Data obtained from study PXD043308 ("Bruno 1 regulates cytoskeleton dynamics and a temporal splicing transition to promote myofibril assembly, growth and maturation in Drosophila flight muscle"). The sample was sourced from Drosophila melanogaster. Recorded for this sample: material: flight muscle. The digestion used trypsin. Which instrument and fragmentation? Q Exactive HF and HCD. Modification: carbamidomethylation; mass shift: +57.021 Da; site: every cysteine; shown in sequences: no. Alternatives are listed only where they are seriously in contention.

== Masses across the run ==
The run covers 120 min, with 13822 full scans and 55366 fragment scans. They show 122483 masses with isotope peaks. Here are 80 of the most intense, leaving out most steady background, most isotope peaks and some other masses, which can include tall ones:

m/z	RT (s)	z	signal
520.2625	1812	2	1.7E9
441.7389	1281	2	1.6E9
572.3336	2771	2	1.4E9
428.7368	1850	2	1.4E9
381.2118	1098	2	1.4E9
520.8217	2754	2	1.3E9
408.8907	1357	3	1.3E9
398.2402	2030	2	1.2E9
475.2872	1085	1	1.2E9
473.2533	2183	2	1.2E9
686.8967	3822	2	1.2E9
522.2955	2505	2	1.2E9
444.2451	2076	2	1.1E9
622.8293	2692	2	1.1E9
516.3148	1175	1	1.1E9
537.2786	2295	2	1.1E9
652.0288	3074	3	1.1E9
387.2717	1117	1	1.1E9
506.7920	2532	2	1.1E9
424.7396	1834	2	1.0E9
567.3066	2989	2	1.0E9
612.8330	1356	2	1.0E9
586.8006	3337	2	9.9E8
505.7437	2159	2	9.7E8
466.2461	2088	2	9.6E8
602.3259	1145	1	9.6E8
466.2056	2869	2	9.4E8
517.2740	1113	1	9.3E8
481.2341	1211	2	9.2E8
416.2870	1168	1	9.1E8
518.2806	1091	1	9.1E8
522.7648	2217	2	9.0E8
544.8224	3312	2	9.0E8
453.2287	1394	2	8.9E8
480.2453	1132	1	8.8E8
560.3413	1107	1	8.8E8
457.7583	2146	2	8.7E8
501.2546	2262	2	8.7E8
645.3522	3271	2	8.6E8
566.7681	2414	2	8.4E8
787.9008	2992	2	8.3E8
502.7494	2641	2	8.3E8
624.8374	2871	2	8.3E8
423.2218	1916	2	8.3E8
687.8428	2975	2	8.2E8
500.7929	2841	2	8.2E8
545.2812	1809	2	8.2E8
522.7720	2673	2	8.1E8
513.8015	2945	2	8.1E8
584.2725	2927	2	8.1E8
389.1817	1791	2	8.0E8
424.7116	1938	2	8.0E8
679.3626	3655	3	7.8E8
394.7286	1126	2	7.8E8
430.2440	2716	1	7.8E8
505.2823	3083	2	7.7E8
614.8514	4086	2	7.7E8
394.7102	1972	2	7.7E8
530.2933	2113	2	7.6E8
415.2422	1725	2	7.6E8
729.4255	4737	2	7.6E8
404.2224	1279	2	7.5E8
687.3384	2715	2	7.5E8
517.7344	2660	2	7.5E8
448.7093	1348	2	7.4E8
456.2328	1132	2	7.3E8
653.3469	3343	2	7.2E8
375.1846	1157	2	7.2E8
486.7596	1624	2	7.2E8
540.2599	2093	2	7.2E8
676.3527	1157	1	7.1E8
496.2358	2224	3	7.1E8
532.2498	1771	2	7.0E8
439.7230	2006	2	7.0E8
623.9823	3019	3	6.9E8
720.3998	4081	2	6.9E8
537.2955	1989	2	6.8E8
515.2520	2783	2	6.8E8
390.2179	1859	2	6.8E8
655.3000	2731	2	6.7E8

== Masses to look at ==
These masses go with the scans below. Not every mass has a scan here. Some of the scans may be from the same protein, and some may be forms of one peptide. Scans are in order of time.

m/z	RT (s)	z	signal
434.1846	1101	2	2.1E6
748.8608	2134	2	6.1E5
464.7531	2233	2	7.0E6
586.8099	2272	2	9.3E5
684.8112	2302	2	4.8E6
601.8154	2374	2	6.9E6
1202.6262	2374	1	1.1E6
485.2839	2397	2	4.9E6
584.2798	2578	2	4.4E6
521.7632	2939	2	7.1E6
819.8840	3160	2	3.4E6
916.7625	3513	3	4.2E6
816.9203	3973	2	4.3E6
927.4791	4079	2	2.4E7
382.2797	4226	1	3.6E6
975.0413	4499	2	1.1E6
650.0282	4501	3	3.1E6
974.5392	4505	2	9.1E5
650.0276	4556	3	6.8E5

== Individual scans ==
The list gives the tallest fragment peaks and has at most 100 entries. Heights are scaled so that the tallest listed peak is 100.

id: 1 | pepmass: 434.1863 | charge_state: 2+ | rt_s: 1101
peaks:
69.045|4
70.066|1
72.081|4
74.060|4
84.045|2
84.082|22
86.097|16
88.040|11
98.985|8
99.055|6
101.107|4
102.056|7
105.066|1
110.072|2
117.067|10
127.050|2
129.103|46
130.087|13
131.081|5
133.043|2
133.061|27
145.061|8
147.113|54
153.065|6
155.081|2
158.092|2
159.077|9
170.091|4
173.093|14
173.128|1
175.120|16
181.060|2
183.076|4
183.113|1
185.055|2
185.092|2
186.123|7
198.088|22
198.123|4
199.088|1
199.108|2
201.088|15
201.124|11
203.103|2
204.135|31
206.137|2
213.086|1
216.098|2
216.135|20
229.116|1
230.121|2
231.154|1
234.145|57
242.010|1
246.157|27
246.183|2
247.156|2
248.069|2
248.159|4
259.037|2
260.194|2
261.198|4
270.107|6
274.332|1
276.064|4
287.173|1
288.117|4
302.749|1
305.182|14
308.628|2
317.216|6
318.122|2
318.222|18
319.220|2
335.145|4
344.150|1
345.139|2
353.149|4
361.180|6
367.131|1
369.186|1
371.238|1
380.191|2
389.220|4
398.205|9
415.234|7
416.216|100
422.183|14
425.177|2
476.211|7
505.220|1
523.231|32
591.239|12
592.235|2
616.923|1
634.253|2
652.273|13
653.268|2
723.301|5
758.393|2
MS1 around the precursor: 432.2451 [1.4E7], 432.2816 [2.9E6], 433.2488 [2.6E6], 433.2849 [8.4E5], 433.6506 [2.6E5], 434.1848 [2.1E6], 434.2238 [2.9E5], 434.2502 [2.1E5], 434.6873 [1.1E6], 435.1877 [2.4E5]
Likeliest peptide: GSAETSCR
Estimated probability: 0.99
Source protein: Titin (sls, Q9I7U4)
Peak annotations: y1 (175.120), y2 (335.145), y3 (422.183), y4 (523.231), y5 (652.273), y6 (723.301), b2 (145.061), b3 (216.098), b4 (345.139), y1-NH3 (158.092), y2-NH3 (318.122), y4-H2O (505.220), y5-H2O (634.253), y6-H2O^2 (353.149), b2-H2O (127.050), b3-H2O (198.088), a2 (117.067), prec-H2O^2 (425.177), immonium T (74.060), immonium E-H2O (84.045), immonium E (102.056), immonium C(cam) (133.043)

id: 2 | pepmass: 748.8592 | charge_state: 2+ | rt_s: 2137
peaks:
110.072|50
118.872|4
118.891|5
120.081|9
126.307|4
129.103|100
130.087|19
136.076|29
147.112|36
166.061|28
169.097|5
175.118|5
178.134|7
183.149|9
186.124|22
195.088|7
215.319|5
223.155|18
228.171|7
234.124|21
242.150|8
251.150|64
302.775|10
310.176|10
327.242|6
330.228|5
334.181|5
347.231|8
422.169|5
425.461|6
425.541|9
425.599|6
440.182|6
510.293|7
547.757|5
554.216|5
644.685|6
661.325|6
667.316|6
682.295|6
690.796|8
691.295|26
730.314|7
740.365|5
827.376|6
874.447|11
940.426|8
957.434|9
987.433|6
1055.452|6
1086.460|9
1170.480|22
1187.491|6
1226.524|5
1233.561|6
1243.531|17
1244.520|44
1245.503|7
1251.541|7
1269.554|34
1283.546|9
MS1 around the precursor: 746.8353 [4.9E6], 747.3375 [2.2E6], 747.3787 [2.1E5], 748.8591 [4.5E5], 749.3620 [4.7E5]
Likeliest peptide: KVVDDDEGEYTVK
Estimated probability: 0.99
Source protein: Titin (sls, Q9I7U4)
Peak annotations: y1 (147.112), y3 (347.231), y4 (510.293), y8 (940.426), y9 (1055.452), y10 (1170.480), y11 (1269.554), b2 (228.171), b3 (327.242), b9 (987.433), b11 (1251.541), y1-H2O (129.103), y1-NH3 (130.087), immonium Y (136.076)

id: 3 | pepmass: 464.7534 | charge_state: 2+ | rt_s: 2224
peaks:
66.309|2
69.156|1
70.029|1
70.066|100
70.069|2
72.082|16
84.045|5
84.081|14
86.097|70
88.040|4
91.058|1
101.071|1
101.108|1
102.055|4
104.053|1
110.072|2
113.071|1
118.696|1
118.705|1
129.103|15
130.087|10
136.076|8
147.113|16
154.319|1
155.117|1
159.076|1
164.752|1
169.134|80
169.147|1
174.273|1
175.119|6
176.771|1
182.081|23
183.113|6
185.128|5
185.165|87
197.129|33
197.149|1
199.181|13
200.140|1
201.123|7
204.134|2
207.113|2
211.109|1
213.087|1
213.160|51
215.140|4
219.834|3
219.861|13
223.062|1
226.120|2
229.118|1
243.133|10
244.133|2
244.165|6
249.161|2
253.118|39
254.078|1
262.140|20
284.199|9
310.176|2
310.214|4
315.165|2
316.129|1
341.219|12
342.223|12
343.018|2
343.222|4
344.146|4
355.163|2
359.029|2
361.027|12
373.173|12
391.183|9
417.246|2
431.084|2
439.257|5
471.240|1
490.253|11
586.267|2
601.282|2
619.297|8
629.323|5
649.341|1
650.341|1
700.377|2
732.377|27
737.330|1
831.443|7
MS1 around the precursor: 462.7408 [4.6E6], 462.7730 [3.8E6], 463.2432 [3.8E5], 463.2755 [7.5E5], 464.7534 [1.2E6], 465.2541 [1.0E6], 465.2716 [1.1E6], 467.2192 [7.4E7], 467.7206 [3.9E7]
Likeliest peptide: PVLEVEDK
Estimated probability: 0.99
Source protein: Titin (sls, Q9I7U4)
Peak annotations: y1 (147.113), y2 (262.140), y3 (391.183), y4 (490.253), y5 (619.297), y6 (732.377), y7 (831.443), b2 (197.129), b3 (310.214), b4 (439.257), y1-H2O (129.103), y1-NH3 (130.087), y2-H2O (244.133), y3-H2O (373.173), y5-H2O (601.282), a2 (169.134), VL-CO internal (185.165), EV-CO internal (201.123), EV-H2O internal (211.109), VL internal (213.160), LE-CO internal (215.140), EV internal (229.118), LE internal (243.133), VED internal (344.146), immonium P (70.066), immonium V (72.082), immonium E-H2O (84.045), immonium K-NH3 (84.081), immonium L/I (86.097), immonium D (88.040), immonium K (101.108), immonium E (102.055)

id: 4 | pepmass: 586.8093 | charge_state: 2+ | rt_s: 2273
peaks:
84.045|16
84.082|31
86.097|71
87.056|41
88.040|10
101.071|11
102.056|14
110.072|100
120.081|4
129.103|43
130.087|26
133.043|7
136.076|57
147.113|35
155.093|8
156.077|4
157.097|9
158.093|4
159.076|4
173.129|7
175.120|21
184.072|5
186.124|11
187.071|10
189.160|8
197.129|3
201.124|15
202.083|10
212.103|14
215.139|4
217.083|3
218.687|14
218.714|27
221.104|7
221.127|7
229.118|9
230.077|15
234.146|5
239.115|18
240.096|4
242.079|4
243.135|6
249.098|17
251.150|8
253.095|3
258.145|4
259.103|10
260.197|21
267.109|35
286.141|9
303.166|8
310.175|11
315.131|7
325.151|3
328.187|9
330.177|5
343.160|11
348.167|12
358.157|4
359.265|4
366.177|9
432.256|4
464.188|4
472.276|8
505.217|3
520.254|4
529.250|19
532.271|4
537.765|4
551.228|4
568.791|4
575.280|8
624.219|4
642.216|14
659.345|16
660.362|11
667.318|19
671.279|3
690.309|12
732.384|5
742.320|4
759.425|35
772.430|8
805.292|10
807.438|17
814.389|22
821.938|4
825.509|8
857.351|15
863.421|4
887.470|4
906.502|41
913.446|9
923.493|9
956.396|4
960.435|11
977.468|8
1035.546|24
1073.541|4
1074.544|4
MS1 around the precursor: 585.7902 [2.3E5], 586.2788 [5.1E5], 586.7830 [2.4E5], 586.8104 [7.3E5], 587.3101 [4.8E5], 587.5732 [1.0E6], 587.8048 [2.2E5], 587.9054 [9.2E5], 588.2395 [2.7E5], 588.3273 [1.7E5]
Likeliest peptide: HEVFVEGTVR
Estimated probability: 0.99
Source protein: Titin (sls, Q9I7U4)
Peak annotations: y1 (175.120), y4 (432.256), y6 (660.362), y7 (807.438), y8 (906.502), y9 (1035.546), b2 (267.109), b3 (366.177), y1-NH3 (158.093), b2-H2O (249.098), b3-H2O (348.167), a2 (239.115), GTV internal (258.145), VEG internal (286.141), immonium E-H2O (84.045), immonium E (102.056), immonium H (110.072), immonium F (120.081)

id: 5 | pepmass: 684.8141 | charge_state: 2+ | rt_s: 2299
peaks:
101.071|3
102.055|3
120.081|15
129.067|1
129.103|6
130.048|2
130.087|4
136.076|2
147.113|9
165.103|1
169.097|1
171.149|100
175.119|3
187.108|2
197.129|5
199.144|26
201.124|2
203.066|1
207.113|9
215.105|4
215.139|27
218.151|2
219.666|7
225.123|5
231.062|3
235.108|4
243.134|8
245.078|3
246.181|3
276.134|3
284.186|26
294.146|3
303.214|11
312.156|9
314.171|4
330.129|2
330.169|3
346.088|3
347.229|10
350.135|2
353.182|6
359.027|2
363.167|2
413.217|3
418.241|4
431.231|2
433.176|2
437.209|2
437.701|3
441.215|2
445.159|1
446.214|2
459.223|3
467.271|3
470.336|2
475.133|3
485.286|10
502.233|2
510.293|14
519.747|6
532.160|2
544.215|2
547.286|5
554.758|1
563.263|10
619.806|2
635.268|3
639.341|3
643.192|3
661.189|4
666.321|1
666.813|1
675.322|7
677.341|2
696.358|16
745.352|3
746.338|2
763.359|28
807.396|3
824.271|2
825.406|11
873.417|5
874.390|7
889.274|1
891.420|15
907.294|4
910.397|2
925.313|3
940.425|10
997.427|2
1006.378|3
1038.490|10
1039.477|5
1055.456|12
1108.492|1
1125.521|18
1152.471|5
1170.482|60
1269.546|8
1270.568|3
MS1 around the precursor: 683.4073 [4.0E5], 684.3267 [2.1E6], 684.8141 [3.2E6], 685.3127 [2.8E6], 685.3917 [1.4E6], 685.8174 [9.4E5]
Relative to scan 2, the neutral mass is about 128.09 Da lighter. Recurring here: that scan's y1, y3, y4, y8, y9, y10 and y11.
Likeliest peptide: VVDDDEGEYTVK
Estimated probability: 0.99
Source protein: Titin (sls, Q9I7U4)
Peak annotations: y1 (147.113), y2 (246.181), y3 (347.229), y4 (510.293), y5 (639.341), y6 (696.358), y7 (825.406), y8 (940.425), y9 (1055.456), y10 (1170.482), y11 (1269.546), b2 (199.144), b3 (314.171), y1-H2O (129.103), y1-NH3 (130.087), y7-H2O (807.396), y10-H2O (1152.471), a2 (171.149), VD-CO internal (187.108), TV internal (201.124), DD-CO internal (203.066), VD internal (215.105), DD internal (231.062), DE internal (245.078), VDD internal (330.129), DDD internal (346.088), GEY internal (350.135), VDDD internal (445.159), DDDE internal (475.133), immonium E (102.055), immonium Y (136.076)
Probably mixed in: ELSFQSEEDRK, 2+, precursor 684.33. Ions: b2 (243.134), y2 (303.214), b3 (330.169), y3 (418.241), y4 (547.286), y6 (763.359), y7 (891.420), y8 (1038.490), y9 (1125.521)

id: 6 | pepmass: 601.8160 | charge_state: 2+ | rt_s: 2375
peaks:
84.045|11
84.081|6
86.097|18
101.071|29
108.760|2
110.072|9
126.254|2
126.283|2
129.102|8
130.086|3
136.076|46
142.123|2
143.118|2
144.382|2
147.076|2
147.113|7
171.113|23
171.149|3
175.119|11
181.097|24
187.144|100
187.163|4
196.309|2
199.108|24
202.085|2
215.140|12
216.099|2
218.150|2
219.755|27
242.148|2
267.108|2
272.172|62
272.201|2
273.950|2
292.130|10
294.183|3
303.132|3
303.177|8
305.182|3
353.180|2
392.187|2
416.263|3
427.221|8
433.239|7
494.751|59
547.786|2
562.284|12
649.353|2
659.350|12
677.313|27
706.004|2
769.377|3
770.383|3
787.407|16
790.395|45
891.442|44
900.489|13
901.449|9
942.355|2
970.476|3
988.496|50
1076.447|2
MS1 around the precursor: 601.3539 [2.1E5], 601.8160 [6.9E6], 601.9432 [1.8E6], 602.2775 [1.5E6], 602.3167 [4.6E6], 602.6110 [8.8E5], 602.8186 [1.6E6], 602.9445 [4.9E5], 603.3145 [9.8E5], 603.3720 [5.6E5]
Likeliest peptide: TIPTIDEQSAK
Estimated probability: 0.99
Source protein: Titin (sls, Q9I7U4)
Peak annotations: y1 (147.113), y2 (218.150), y3 (305.182), y4 (433.239), y5 (562.284), y6 (677.313), y7 (790.395), y8 (891.442), y9 (988.496), y9^2 (494.751), b2 (215.140), y1-H2O (129.102), y1-NH3 (130.086), y9-H2O (970.476), b3-H2O (294.183), a2 (187.144), PT-CO internal (171.113), PT-H2O internal (181.097), PT internal (199.108), QS internal (216.099), PTID internal (427.221), immonium E-H2O (84.045), immonium K-NH3 (84.081), immonium L/I (86.097), immonium Q (101.071)

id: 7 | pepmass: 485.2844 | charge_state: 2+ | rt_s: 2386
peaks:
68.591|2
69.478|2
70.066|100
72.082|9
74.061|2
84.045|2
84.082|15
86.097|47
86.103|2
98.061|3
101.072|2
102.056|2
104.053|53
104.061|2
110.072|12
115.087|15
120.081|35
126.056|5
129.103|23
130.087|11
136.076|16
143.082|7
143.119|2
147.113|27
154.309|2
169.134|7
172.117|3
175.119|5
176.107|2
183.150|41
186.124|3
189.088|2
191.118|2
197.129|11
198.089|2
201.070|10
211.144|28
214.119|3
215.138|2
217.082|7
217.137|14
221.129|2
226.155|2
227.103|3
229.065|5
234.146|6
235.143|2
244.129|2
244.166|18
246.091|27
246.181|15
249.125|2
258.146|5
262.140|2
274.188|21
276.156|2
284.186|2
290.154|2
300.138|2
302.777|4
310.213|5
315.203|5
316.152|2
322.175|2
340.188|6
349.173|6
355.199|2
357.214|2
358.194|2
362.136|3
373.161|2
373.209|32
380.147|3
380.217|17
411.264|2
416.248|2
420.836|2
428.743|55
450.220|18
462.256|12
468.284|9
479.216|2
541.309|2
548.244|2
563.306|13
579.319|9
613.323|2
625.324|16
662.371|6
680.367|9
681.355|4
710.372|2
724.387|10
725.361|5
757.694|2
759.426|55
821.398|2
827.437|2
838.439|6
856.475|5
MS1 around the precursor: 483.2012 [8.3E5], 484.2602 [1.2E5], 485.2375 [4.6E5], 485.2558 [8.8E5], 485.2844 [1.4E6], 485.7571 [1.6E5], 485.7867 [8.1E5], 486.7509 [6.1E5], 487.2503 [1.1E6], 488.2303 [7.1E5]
Likeliest peptide: LPPVITSDK
Estimated probability: 0.99
Source protein: Titin (sls, Q9I7U4)
Peak annotations: y1 (147.113), y2 (262.140), y3 (349.173), y4 (450.220), y5 (563.306), y6 (662.371), y7 (759.426), y7^2 (380.217), y8 (856.475), y8^2 (428.743), b2 (211.144), y1-H2O (129.103), y1-NH3 (130.087), y2-H2O (244.129), a2 (183.150), PV-CO internal (169.134), TS internal (189.088), PV internal (197.129), IT internal (215.138), PVI internal (310.213), PVITSD internal (613.323), immonium P (70.066), immonium V (72.082), immonium T (74.061), immonium K-NH3 (84.082), immonium L/I (86.097)

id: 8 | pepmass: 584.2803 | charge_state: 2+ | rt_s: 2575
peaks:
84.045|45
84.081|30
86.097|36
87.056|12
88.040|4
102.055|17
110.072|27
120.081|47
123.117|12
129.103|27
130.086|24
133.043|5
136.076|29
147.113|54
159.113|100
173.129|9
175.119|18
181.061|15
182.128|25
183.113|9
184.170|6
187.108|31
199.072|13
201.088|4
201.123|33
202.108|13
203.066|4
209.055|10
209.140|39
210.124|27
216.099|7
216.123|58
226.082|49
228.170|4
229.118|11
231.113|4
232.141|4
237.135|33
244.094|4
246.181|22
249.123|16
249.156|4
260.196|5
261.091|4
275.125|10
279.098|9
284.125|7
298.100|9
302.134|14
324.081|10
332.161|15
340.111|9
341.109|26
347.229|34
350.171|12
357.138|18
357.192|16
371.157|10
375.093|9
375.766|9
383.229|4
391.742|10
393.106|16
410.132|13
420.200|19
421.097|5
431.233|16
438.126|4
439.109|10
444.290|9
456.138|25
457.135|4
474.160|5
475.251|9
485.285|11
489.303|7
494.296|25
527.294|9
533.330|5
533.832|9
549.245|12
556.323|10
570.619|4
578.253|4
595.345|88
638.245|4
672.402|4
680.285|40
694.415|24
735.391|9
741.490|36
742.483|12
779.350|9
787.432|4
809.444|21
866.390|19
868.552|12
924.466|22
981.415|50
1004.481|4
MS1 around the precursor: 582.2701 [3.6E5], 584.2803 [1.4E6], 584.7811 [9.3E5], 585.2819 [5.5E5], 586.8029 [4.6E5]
Likeliest peptide: ENDDVTFTVK
Estimated probability: 0.99
Source protein: Titin (sls, Q9I7U4)
Peak annotations: y1 (147.113), y2 (246.181), y3 (347.229), y4 (494.296), y5 (595.345), y6 (694.415), y7 (809.444), y8 (924.466), b2 (244.094), y1-H2O (129.103), y1-NH3 (130.086), y2-H2O (228.170), b2-H2O (226.082), b3-H2O (341.109), b4-H2O (456.138), a1 (102.055), a2 (216.099), TFT-H2O internal (332.161), TFT internal (350.171), immonium E-H2O (84.045), immonium K-NH3 (84.081), immonium N (87.056), immonium D (88.040), immonium F (120.081)

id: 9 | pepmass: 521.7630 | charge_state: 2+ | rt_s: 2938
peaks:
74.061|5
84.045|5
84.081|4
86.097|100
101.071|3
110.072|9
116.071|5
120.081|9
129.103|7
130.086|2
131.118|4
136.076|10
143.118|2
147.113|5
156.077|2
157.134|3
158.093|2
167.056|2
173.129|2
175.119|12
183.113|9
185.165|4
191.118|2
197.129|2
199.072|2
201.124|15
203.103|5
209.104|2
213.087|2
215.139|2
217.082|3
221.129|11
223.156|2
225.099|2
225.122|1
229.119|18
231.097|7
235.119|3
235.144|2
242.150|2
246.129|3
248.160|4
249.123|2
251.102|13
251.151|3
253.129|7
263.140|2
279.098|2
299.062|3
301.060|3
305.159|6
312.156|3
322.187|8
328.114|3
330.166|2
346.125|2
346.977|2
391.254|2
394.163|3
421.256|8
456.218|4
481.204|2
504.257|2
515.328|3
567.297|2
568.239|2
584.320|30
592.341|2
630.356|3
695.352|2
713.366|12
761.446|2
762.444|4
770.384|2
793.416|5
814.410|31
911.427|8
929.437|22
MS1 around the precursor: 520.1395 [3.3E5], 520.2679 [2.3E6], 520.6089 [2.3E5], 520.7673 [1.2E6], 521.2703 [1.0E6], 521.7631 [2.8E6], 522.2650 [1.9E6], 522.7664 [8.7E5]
Likeliest peptide: IDTEYVFR
Estimated probability: 0.99
Source protein: Titin (sls, Q9I7U4)
Peak annotations: y1 (175.119), y2 (322.187), y3 (421.256), y4 (584.320), y5 (713.366), y6 (814.410), y7 (929.437), b2 (229.119), b3 (330.166), y1-NH3 (158.093), y2-NH3 (305.159), y4-NH3 (567.297), y5-H2O (695.352), y7-H2O (911.427), y7-H2O^2 (456.218), b3-H2O (312.156), a2 (201.124), DT-H2O internal (199.072), TE-CO internal (203.103), TE-H2O internal (213.087), DT internal (217.082), TE internal (231.097), YV-CO internal (235.144), YV internal (263.140), DTE-H2O internal (328.114), DTE internal (346.125), TEY internal (394.163), immonium T (74.061), immonium E-H2O (84.045), immonium L/I (86.097), immonium F (120.081), immonium Y (136.076)

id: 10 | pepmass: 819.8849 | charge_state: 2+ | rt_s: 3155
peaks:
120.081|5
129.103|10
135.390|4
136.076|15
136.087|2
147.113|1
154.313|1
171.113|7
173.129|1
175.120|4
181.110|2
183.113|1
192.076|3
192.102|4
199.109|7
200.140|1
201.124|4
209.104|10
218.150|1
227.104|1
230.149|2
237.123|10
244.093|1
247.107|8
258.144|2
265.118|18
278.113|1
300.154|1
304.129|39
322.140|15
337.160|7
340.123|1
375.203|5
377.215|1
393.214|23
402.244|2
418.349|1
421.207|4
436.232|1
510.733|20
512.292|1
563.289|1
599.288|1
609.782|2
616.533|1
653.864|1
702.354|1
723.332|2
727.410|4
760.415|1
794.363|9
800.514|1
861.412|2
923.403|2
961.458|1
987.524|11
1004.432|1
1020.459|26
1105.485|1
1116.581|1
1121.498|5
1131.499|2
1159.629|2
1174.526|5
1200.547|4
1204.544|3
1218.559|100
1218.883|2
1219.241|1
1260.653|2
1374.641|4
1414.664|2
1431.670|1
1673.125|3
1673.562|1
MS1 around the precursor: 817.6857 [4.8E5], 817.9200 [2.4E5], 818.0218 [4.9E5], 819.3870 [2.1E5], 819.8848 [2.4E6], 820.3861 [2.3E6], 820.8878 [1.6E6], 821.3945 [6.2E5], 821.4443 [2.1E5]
Likeliest peptide: YTGVPTPEACWTTR
Estimated probability: 0.99
Source protein: Titin (sls, Q9I7U4)
Peak annotations: y1 (175.120), y3 (377.215), y4 (563.289), y5 (723.332), y6 (794.363), y7 (923.403), y8 (1020.459), y8^2 (510.733), y9 (1121.498), y10 (1218.559), y10^2 (609.782), y12 (1374.641), b2 (265.118), b3 (322.140), b4 (421.207), y10-H2O (1200.547), b2-H2O (247.107), b3-H2O (304.129), a2 (237.123), a4 (393.214), PT-CO internal (171.113), PT internal (199.109), PE internal (227.104), TGV internal (258.144), immonium Y (136.076)

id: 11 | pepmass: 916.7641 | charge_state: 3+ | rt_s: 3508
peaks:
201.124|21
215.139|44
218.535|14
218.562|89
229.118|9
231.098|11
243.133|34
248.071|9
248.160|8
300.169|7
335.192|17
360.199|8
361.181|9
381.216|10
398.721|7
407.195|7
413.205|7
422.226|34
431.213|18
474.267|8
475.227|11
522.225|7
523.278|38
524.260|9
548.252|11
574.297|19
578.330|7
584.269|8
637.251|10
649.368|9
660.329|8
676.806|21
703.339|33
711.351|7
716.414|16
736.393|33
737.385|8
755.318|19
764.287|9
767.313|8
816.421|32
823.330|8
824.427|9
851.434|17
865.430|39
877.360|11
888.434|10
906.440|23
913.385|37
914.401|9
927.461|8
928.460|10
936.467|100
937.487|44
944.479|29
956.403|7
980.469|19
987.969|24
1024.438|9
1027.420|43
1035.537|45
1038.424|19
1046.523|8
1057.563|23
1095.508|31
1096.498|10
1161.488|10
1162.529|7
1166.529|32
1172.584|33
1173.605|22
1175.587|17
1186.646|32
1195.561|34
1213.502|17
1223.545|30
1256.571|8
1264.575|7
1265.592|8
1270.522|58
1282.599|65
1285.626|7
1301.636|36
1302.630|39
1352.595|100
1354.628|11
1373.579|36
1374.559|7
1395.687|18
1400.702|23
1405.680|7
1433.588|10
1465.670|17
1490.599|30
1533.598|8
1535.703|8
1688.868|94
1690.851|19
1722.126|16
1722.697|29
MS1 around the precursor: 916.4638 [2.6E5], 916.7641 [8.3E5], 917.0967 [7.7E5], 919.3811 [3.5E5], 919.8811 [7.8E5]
Likeliest peptide: LVIHDASDEDAGEISCVAENVTSSTK via the M+1 peak
Estimated probability: 0.99
Source protein: Titin (sls, Q9I7U4)
Peak annotations: y2 (248.160), y3 (335.192), y4 (422.226), y5 (523.278), y8 (865.430), y9 (936.467), y10 (1035.537), y11 (1195.561), y12 (1282.599), y13 (1395.687), b5 (578.330), b6 (649.368), b7 (736.393), b8 (851.434), b9 (980.469), b10 (1095.508), b10^2 (548.252), b11 (1166.529), b12 (1223.545), b13 (1352.595), b13^2 (676.806), b14 (1465.670), y12-H2O (1264.575), y12-NH3 (1265.592)

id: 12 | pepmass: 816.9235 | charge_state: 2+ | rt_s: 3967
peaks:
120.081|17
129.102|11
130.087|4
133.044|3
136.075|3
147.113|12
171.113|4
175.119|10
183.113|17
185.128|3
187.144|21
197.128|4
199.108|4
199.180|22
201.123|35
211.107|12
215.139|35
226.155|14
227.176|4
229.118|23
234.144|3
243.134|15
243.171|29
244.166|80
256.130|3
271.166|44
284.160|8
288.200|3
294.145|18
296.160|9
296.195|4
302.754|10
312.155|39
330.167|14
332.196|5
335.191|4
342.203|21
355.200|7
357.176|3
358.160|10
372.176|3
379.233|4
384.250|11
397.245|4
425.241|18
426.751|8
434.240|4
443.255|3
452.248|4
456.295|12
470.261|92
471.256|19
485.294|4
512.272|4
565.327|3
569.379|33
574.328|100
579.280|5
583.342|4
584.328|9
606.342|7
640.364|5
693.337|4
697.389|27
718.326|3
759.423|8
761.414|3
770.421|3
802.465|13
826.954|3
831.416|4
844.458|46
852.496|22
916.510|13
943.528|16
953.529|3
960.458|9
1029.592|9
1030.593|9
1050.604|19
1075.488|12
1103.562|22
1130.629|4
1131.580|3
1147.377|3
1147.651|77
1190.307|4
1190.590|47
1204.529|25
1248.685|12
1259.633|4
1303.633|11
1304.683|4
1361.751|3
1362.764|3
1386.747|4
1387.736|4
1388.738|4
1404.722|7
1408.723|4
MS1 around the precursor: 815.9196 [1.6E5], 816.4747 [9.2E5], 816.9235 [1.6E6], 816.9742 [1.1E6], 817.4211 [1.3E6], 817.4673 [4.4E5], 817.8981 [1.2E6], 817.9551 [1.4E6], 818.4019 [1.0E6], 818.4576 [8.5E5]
Likeliest peptide: EVTLSCVFGGIPEPK
Estimated probability: 0.99
Source protein: Titin (sls, Q9I7U4)
Peak annotations: y1 (147.113), y2 (244.166), y4 (470.261), y5 (583.342), y6 (640.364), y7 (697.389), y8 (844.458), y9 (943.528), y10 (1103.562), y11 (1190.590), y13 (1404.722), b2 (229.118), b3 (330.167), b4 (443.255), y1-H2O (129.102), y1-NH3 (130.087), y2-H2O (226.155), y3-H2O (355.200), y4-H2O (452.248), y5-H2O (565.327), b2-H2O (211.107), b3-H2O (312.155), b4-H2O (425.241), b5-H2O (512.272), a2 (201.123), immonium F (120.081), immonium C(cam) (133.044)
Probably mixed in: LAFVEDELEVAEDR, 2+, precursor 817.90. Ions: y1 (175.119), b2 (185.128), b3 (332.196), y8 (960.458), y9 (1075.488), y10 (1204.529)

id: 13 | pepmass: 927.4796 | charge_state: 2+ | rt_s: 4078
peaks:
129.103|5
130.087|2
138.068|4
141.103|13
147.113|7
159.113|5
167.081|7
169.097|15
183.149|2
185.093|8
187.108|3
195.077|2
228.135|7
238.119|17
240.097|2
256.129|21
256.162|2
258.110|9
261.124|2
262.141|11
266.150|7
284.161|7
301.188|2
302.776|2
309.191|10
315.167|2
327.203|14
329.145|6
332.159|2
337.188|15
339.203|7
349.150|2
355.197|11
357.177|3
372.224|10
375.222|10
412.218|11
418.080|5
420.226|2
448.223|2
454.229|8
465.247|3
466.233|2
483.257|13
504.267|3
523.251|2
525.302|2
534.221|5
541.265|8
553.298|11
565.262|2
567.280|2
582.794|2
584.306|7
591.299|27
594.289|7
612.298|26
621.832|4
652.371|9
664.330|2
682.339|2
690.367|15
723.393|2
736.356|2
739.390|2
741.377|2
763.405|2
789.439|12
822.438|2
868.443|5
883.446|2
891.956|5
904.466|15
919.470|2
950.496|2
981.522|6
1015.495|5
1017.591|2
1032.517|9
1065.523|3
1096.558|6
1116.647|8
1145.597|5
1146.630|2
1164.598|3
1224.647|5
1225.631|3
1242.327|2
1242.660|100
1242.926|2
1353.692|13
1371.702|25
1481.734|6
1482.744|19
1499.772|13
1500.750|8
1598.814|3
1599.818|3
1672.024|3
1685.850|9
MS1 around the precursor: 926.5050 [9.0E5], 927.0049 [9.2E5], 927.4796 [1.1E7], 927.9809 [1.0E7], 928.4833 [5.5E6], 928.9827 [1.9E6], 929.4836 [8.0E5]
Likeliest peptide: APSVQEPLQDVVSELDK
Estimated probability: 0.99
Source protein: Titin (sls, Q9I7U4)
Peak annotations: y1 (147.113), y2 (262.141), y3 (375.222), y4 (504.267), y5 (591.299), y6 (690.367), y7 (789.439), y8 (904.466), y9 (1032.517), y10 (1145.597), y11 (1242.660), y11^2 (621.832), y12 (1371.702), y13 (1499.772), y14 (1598.814), y15 (1685.850), y16^2 (891.956), b2 (169.097), b3 (256.129), b4 (355.197), b5 (483.257), b6 (612.298), b8 (822.438), b9 (950.496), b10 (1065.523), b11 (1164.598), y1-H2O (129.103), y1-NH3 (130.087), y9-NH3 (1015.495), y11-H2O (1224.647), y11-NH3 (1225.631), y12-H2O (1353.692), y13-H2O (1481.734), y13-NH3 (1482.744), y13-H2O^2 (741.377), y16-NH3^2 (883.446), b3-H2O (238.119), b4-H2O (337.188), b5-H2O (465.247), b5-NH3 (466.233), b6-H2O (594.289), a2 (141.103), a3 (228.135), a4 (327.203), a6 (584.306), SV-CO internal (159.113), PS-H2O internal (167.081), PS internal (185.093), SV internal (187.108), QE-H2O internal (240.097), QE internal (258.110), PSV-H2O internal (266.150), PSV internal (284.161), SVQ internal (315.167), PLQ internal (339.203), VQE internal (357.177), PSVQ internal (412.218), VQEP internal (454.229), PSVQE internal (541.265), PLQDV internal (553.298), PLQDVV internal (652.371), y14 iso1 (1599.818)

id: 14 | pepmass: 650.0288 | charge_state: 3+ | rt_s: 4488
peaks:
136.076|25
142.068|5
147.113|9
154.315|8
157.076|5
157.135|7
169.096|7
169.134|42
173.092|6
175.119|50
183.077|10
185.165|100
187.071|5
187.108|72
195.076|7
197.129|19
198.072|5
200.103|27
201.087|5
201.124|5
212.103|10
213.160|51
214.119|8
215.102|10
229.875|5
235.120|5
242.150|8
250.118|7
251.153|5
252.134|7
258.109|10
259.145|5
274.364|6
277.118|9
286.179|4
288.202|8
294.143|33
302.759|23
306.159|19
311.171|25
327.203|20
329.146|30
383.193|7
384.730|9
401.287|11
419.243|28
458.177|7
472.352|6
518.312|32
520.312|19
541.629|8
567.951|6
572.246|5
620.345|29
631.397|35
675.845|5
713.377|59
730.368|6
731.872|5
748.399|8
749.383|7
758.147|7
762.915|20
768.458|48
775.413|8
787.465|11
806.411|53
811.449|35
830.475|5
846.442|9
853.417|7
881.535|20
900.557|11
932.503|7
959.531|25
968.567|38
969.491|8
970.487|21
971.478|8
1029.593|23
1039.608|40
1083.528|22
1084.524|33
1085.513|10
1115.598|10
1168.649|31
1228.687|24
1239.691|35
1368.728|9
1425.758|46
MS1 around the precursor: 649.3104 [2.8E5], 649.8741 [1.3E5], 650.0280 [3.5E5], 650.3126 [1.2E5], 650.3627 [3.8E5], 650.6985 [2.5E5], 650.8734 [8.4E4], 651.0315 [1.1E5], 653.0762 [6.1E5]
Likeliest peptide: LVNPVGEAEASLHLVIMR
Estimated probability: 0.99
Source protein: Titin (sls, Q9I7U4)
Peak annotations: y1 (175.119), y2 (306.159), y3 (419.243), y4 (518.312), y5 (631.397), y6 (768.458), y6^2 (384.730), y7 (881.535), y8 (968.567), y9 (1039.608), y9^2 (520.312), y10 (1168.649), y11 (1239.691), y11^2 (620.345), y12 (1368.728), y13 (1425.758), y13^2 (713.377), y14^2 (762.915), y15^2 (811.449), b2 (213.160), b3 (327.203), a2 (185.165), PV-CO internal (169.134), EA-CO internal (173.092), EA-H2O internal (183.077), GE internal (187.071), PV internal (197.129), EA internal (201.087), SL internal (201.124), NP internal (212.103), VN internal (214.119), GEA internal (258.109), VNP internal (311.171), PVGE internal (383.193)

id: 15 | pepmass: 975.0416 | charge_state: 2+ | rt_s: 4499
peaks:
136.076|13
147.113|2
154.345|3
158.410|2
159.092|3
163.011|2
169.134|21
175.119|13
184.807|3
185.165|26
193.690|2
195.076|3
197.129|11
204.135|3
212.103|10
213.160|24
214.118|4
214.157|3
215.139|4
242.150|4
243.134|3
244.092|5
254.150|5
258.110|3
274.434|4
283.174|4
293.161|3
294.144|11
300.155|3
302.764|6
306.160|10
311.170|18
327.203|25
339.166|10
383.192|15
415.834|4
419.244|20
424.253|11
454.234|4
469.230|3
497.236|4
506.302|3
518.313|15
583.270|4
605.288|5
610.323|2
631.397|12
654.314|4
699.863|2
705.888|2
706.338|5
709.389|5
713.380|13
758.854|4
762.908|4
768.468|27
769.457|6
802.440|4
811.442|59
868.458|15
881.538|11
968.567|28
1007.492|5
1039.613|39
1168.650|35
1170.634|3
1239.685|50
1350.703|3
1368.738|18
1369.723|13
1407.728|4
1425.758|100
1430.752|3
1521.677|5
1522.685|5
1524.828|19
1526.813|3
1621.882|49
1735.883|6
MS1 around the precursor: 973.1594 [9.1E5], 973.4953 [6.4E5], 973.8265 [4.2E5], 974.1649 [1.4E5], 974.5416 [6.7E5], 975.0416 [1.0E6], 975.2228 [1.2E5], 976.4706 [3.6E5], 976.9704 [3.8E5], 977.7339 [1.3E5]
Likeliest peptide: LVNPVGEAEASLHLVIMR via the M+1 peak
Estimated probability: 0.99
Source protein: Titin (sls, Q9I7U4)
Peak annotations: y1 (175.119), y2 (306.160), y3 (419.244), y4 (518.313), y5 (631.397), y6 (768.468), y7 (881.538), y8 (968.567), y9 (1039.613), y10 (1168.650), y11 (1239.685), y12 (1368.738), y13 (1425.758), y13^2 (713.380), y14 (1524.828), y14^2 (762.908), y15 (1621.882), y15^2 (811.442), y16^2 (868.458), b2 (213.160), b3 (327.203), b4 (424.253), b7 (709.389), b14 (1430.752), y12-H2O (1350.703), y13-H2O (1407.728), y15-H2O^2 (802.440), b5-NH3 (506.302), a2 (185.165), PV-CO internal (169.134), PV internal (197.129), NP internal (212.103), VN internal (214.118), PVG internal (254.150), GEA internal (258.110), VNP internal (311.170), PVGE internal (383.192), PVGEAE internal (583.270)

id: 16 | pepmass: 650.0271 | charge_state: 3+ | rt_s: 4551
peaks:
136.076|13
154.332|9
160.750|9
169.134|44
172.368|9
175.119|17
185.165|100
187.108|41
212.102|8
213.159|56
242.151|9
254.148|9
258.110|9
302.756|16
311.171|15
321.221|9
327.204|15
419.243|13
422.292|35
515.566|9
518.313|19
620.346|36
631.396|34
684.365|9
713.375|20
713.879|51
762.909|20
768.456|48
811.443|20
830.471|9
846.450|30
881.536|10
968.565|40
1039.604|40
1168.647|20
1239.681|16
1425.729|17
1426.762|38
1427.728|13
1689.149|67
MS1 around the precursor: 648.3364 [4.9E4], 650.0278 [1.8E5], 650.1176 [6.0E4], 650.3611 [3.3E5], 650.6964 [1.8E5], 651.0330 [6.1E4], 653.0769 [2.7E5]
Same precursor as scan 14. Shared peaks include scan 14's y9, y10, y11, y11^2, y13, y13^2, y14^2 and y15^2.
Likeliest peptide: LVNPVGEAEASLHLVIMR
Estimated probability: 0.99
Source protein: Titin (sls, Q9I7U4)
Peak annotations: y1 (175.119), y3 (419.243), y4 (518.313), y5 (631.396), y6 (768.456), y7 (881.536), y8 (968.565), y9 (1039.604), y10 (1168.647), y11 (1239.681), y11^2 (620.346), y13 (1425.729), y13^2 (713.375), y14^2 (762.909), y15^2 (811.443), b2 (213.159), b3 (327.204), a2 (185.165), NP internal (212.102), PVG internal (254.148), GEA internal (258.110), VNP internal (311.171)

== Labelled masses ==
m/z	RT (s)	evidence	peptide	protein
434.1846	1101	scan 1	GSAETSCR	sls
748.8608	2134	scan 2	KVVDDDEGEYTVK	sls
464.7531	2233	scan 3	PVLEVEDK	sls
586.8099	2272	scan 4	HEVFVEGTVR	sls
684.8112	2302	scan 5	VVDDDEGEYTVK	sls
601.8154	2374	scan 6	TIPTIDEQSAK	sls
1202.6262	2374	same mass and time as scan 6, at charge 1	TIPTIDEQSAK	sls
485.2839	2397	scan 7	LPPVITSDK	sls
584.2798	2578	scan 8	ENDDVTFTVK	sls
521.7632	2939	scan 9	IDTEYVFR	sls
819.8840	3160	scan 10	YTGVPTPEACWTTR	sls
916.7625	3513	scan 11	LVIHDASDEDAGEISCVAENVTSSTK via the M+1 peak	sls
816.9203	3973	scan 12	EVTLSCVFGGIPEPK	sls
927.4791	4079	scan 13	APSVQEPLQDVVSELDK	sls
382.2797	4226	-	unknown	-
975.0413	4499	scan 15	LVNPVGEAEASLHLVIMR via the M+1 peak	sls
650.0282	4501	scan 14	LVNPVGEAEASLHLVIMR	sls
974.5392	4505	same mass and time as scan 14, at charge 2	LVNPVGEAEASLHLVIMR	sls
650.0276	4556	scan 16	LVNPVGEAEASLHLVIMR	sls

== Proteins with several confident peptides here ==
- Scans 1, 2, 3, 4, 5, 6, 7, 8, 9, 10, 11, 12, 13, 14, 15 and 16: 14 peptides of Titin (sls, Q9I7U4). These scans cover residues 17232-17241, 17243-17268, 17276-17284, 17292-17315, 17325-17335, 17340-17370, 17436-17443, 17472-17503, 17549-17556 and 17563-17570 of its 18141 residues.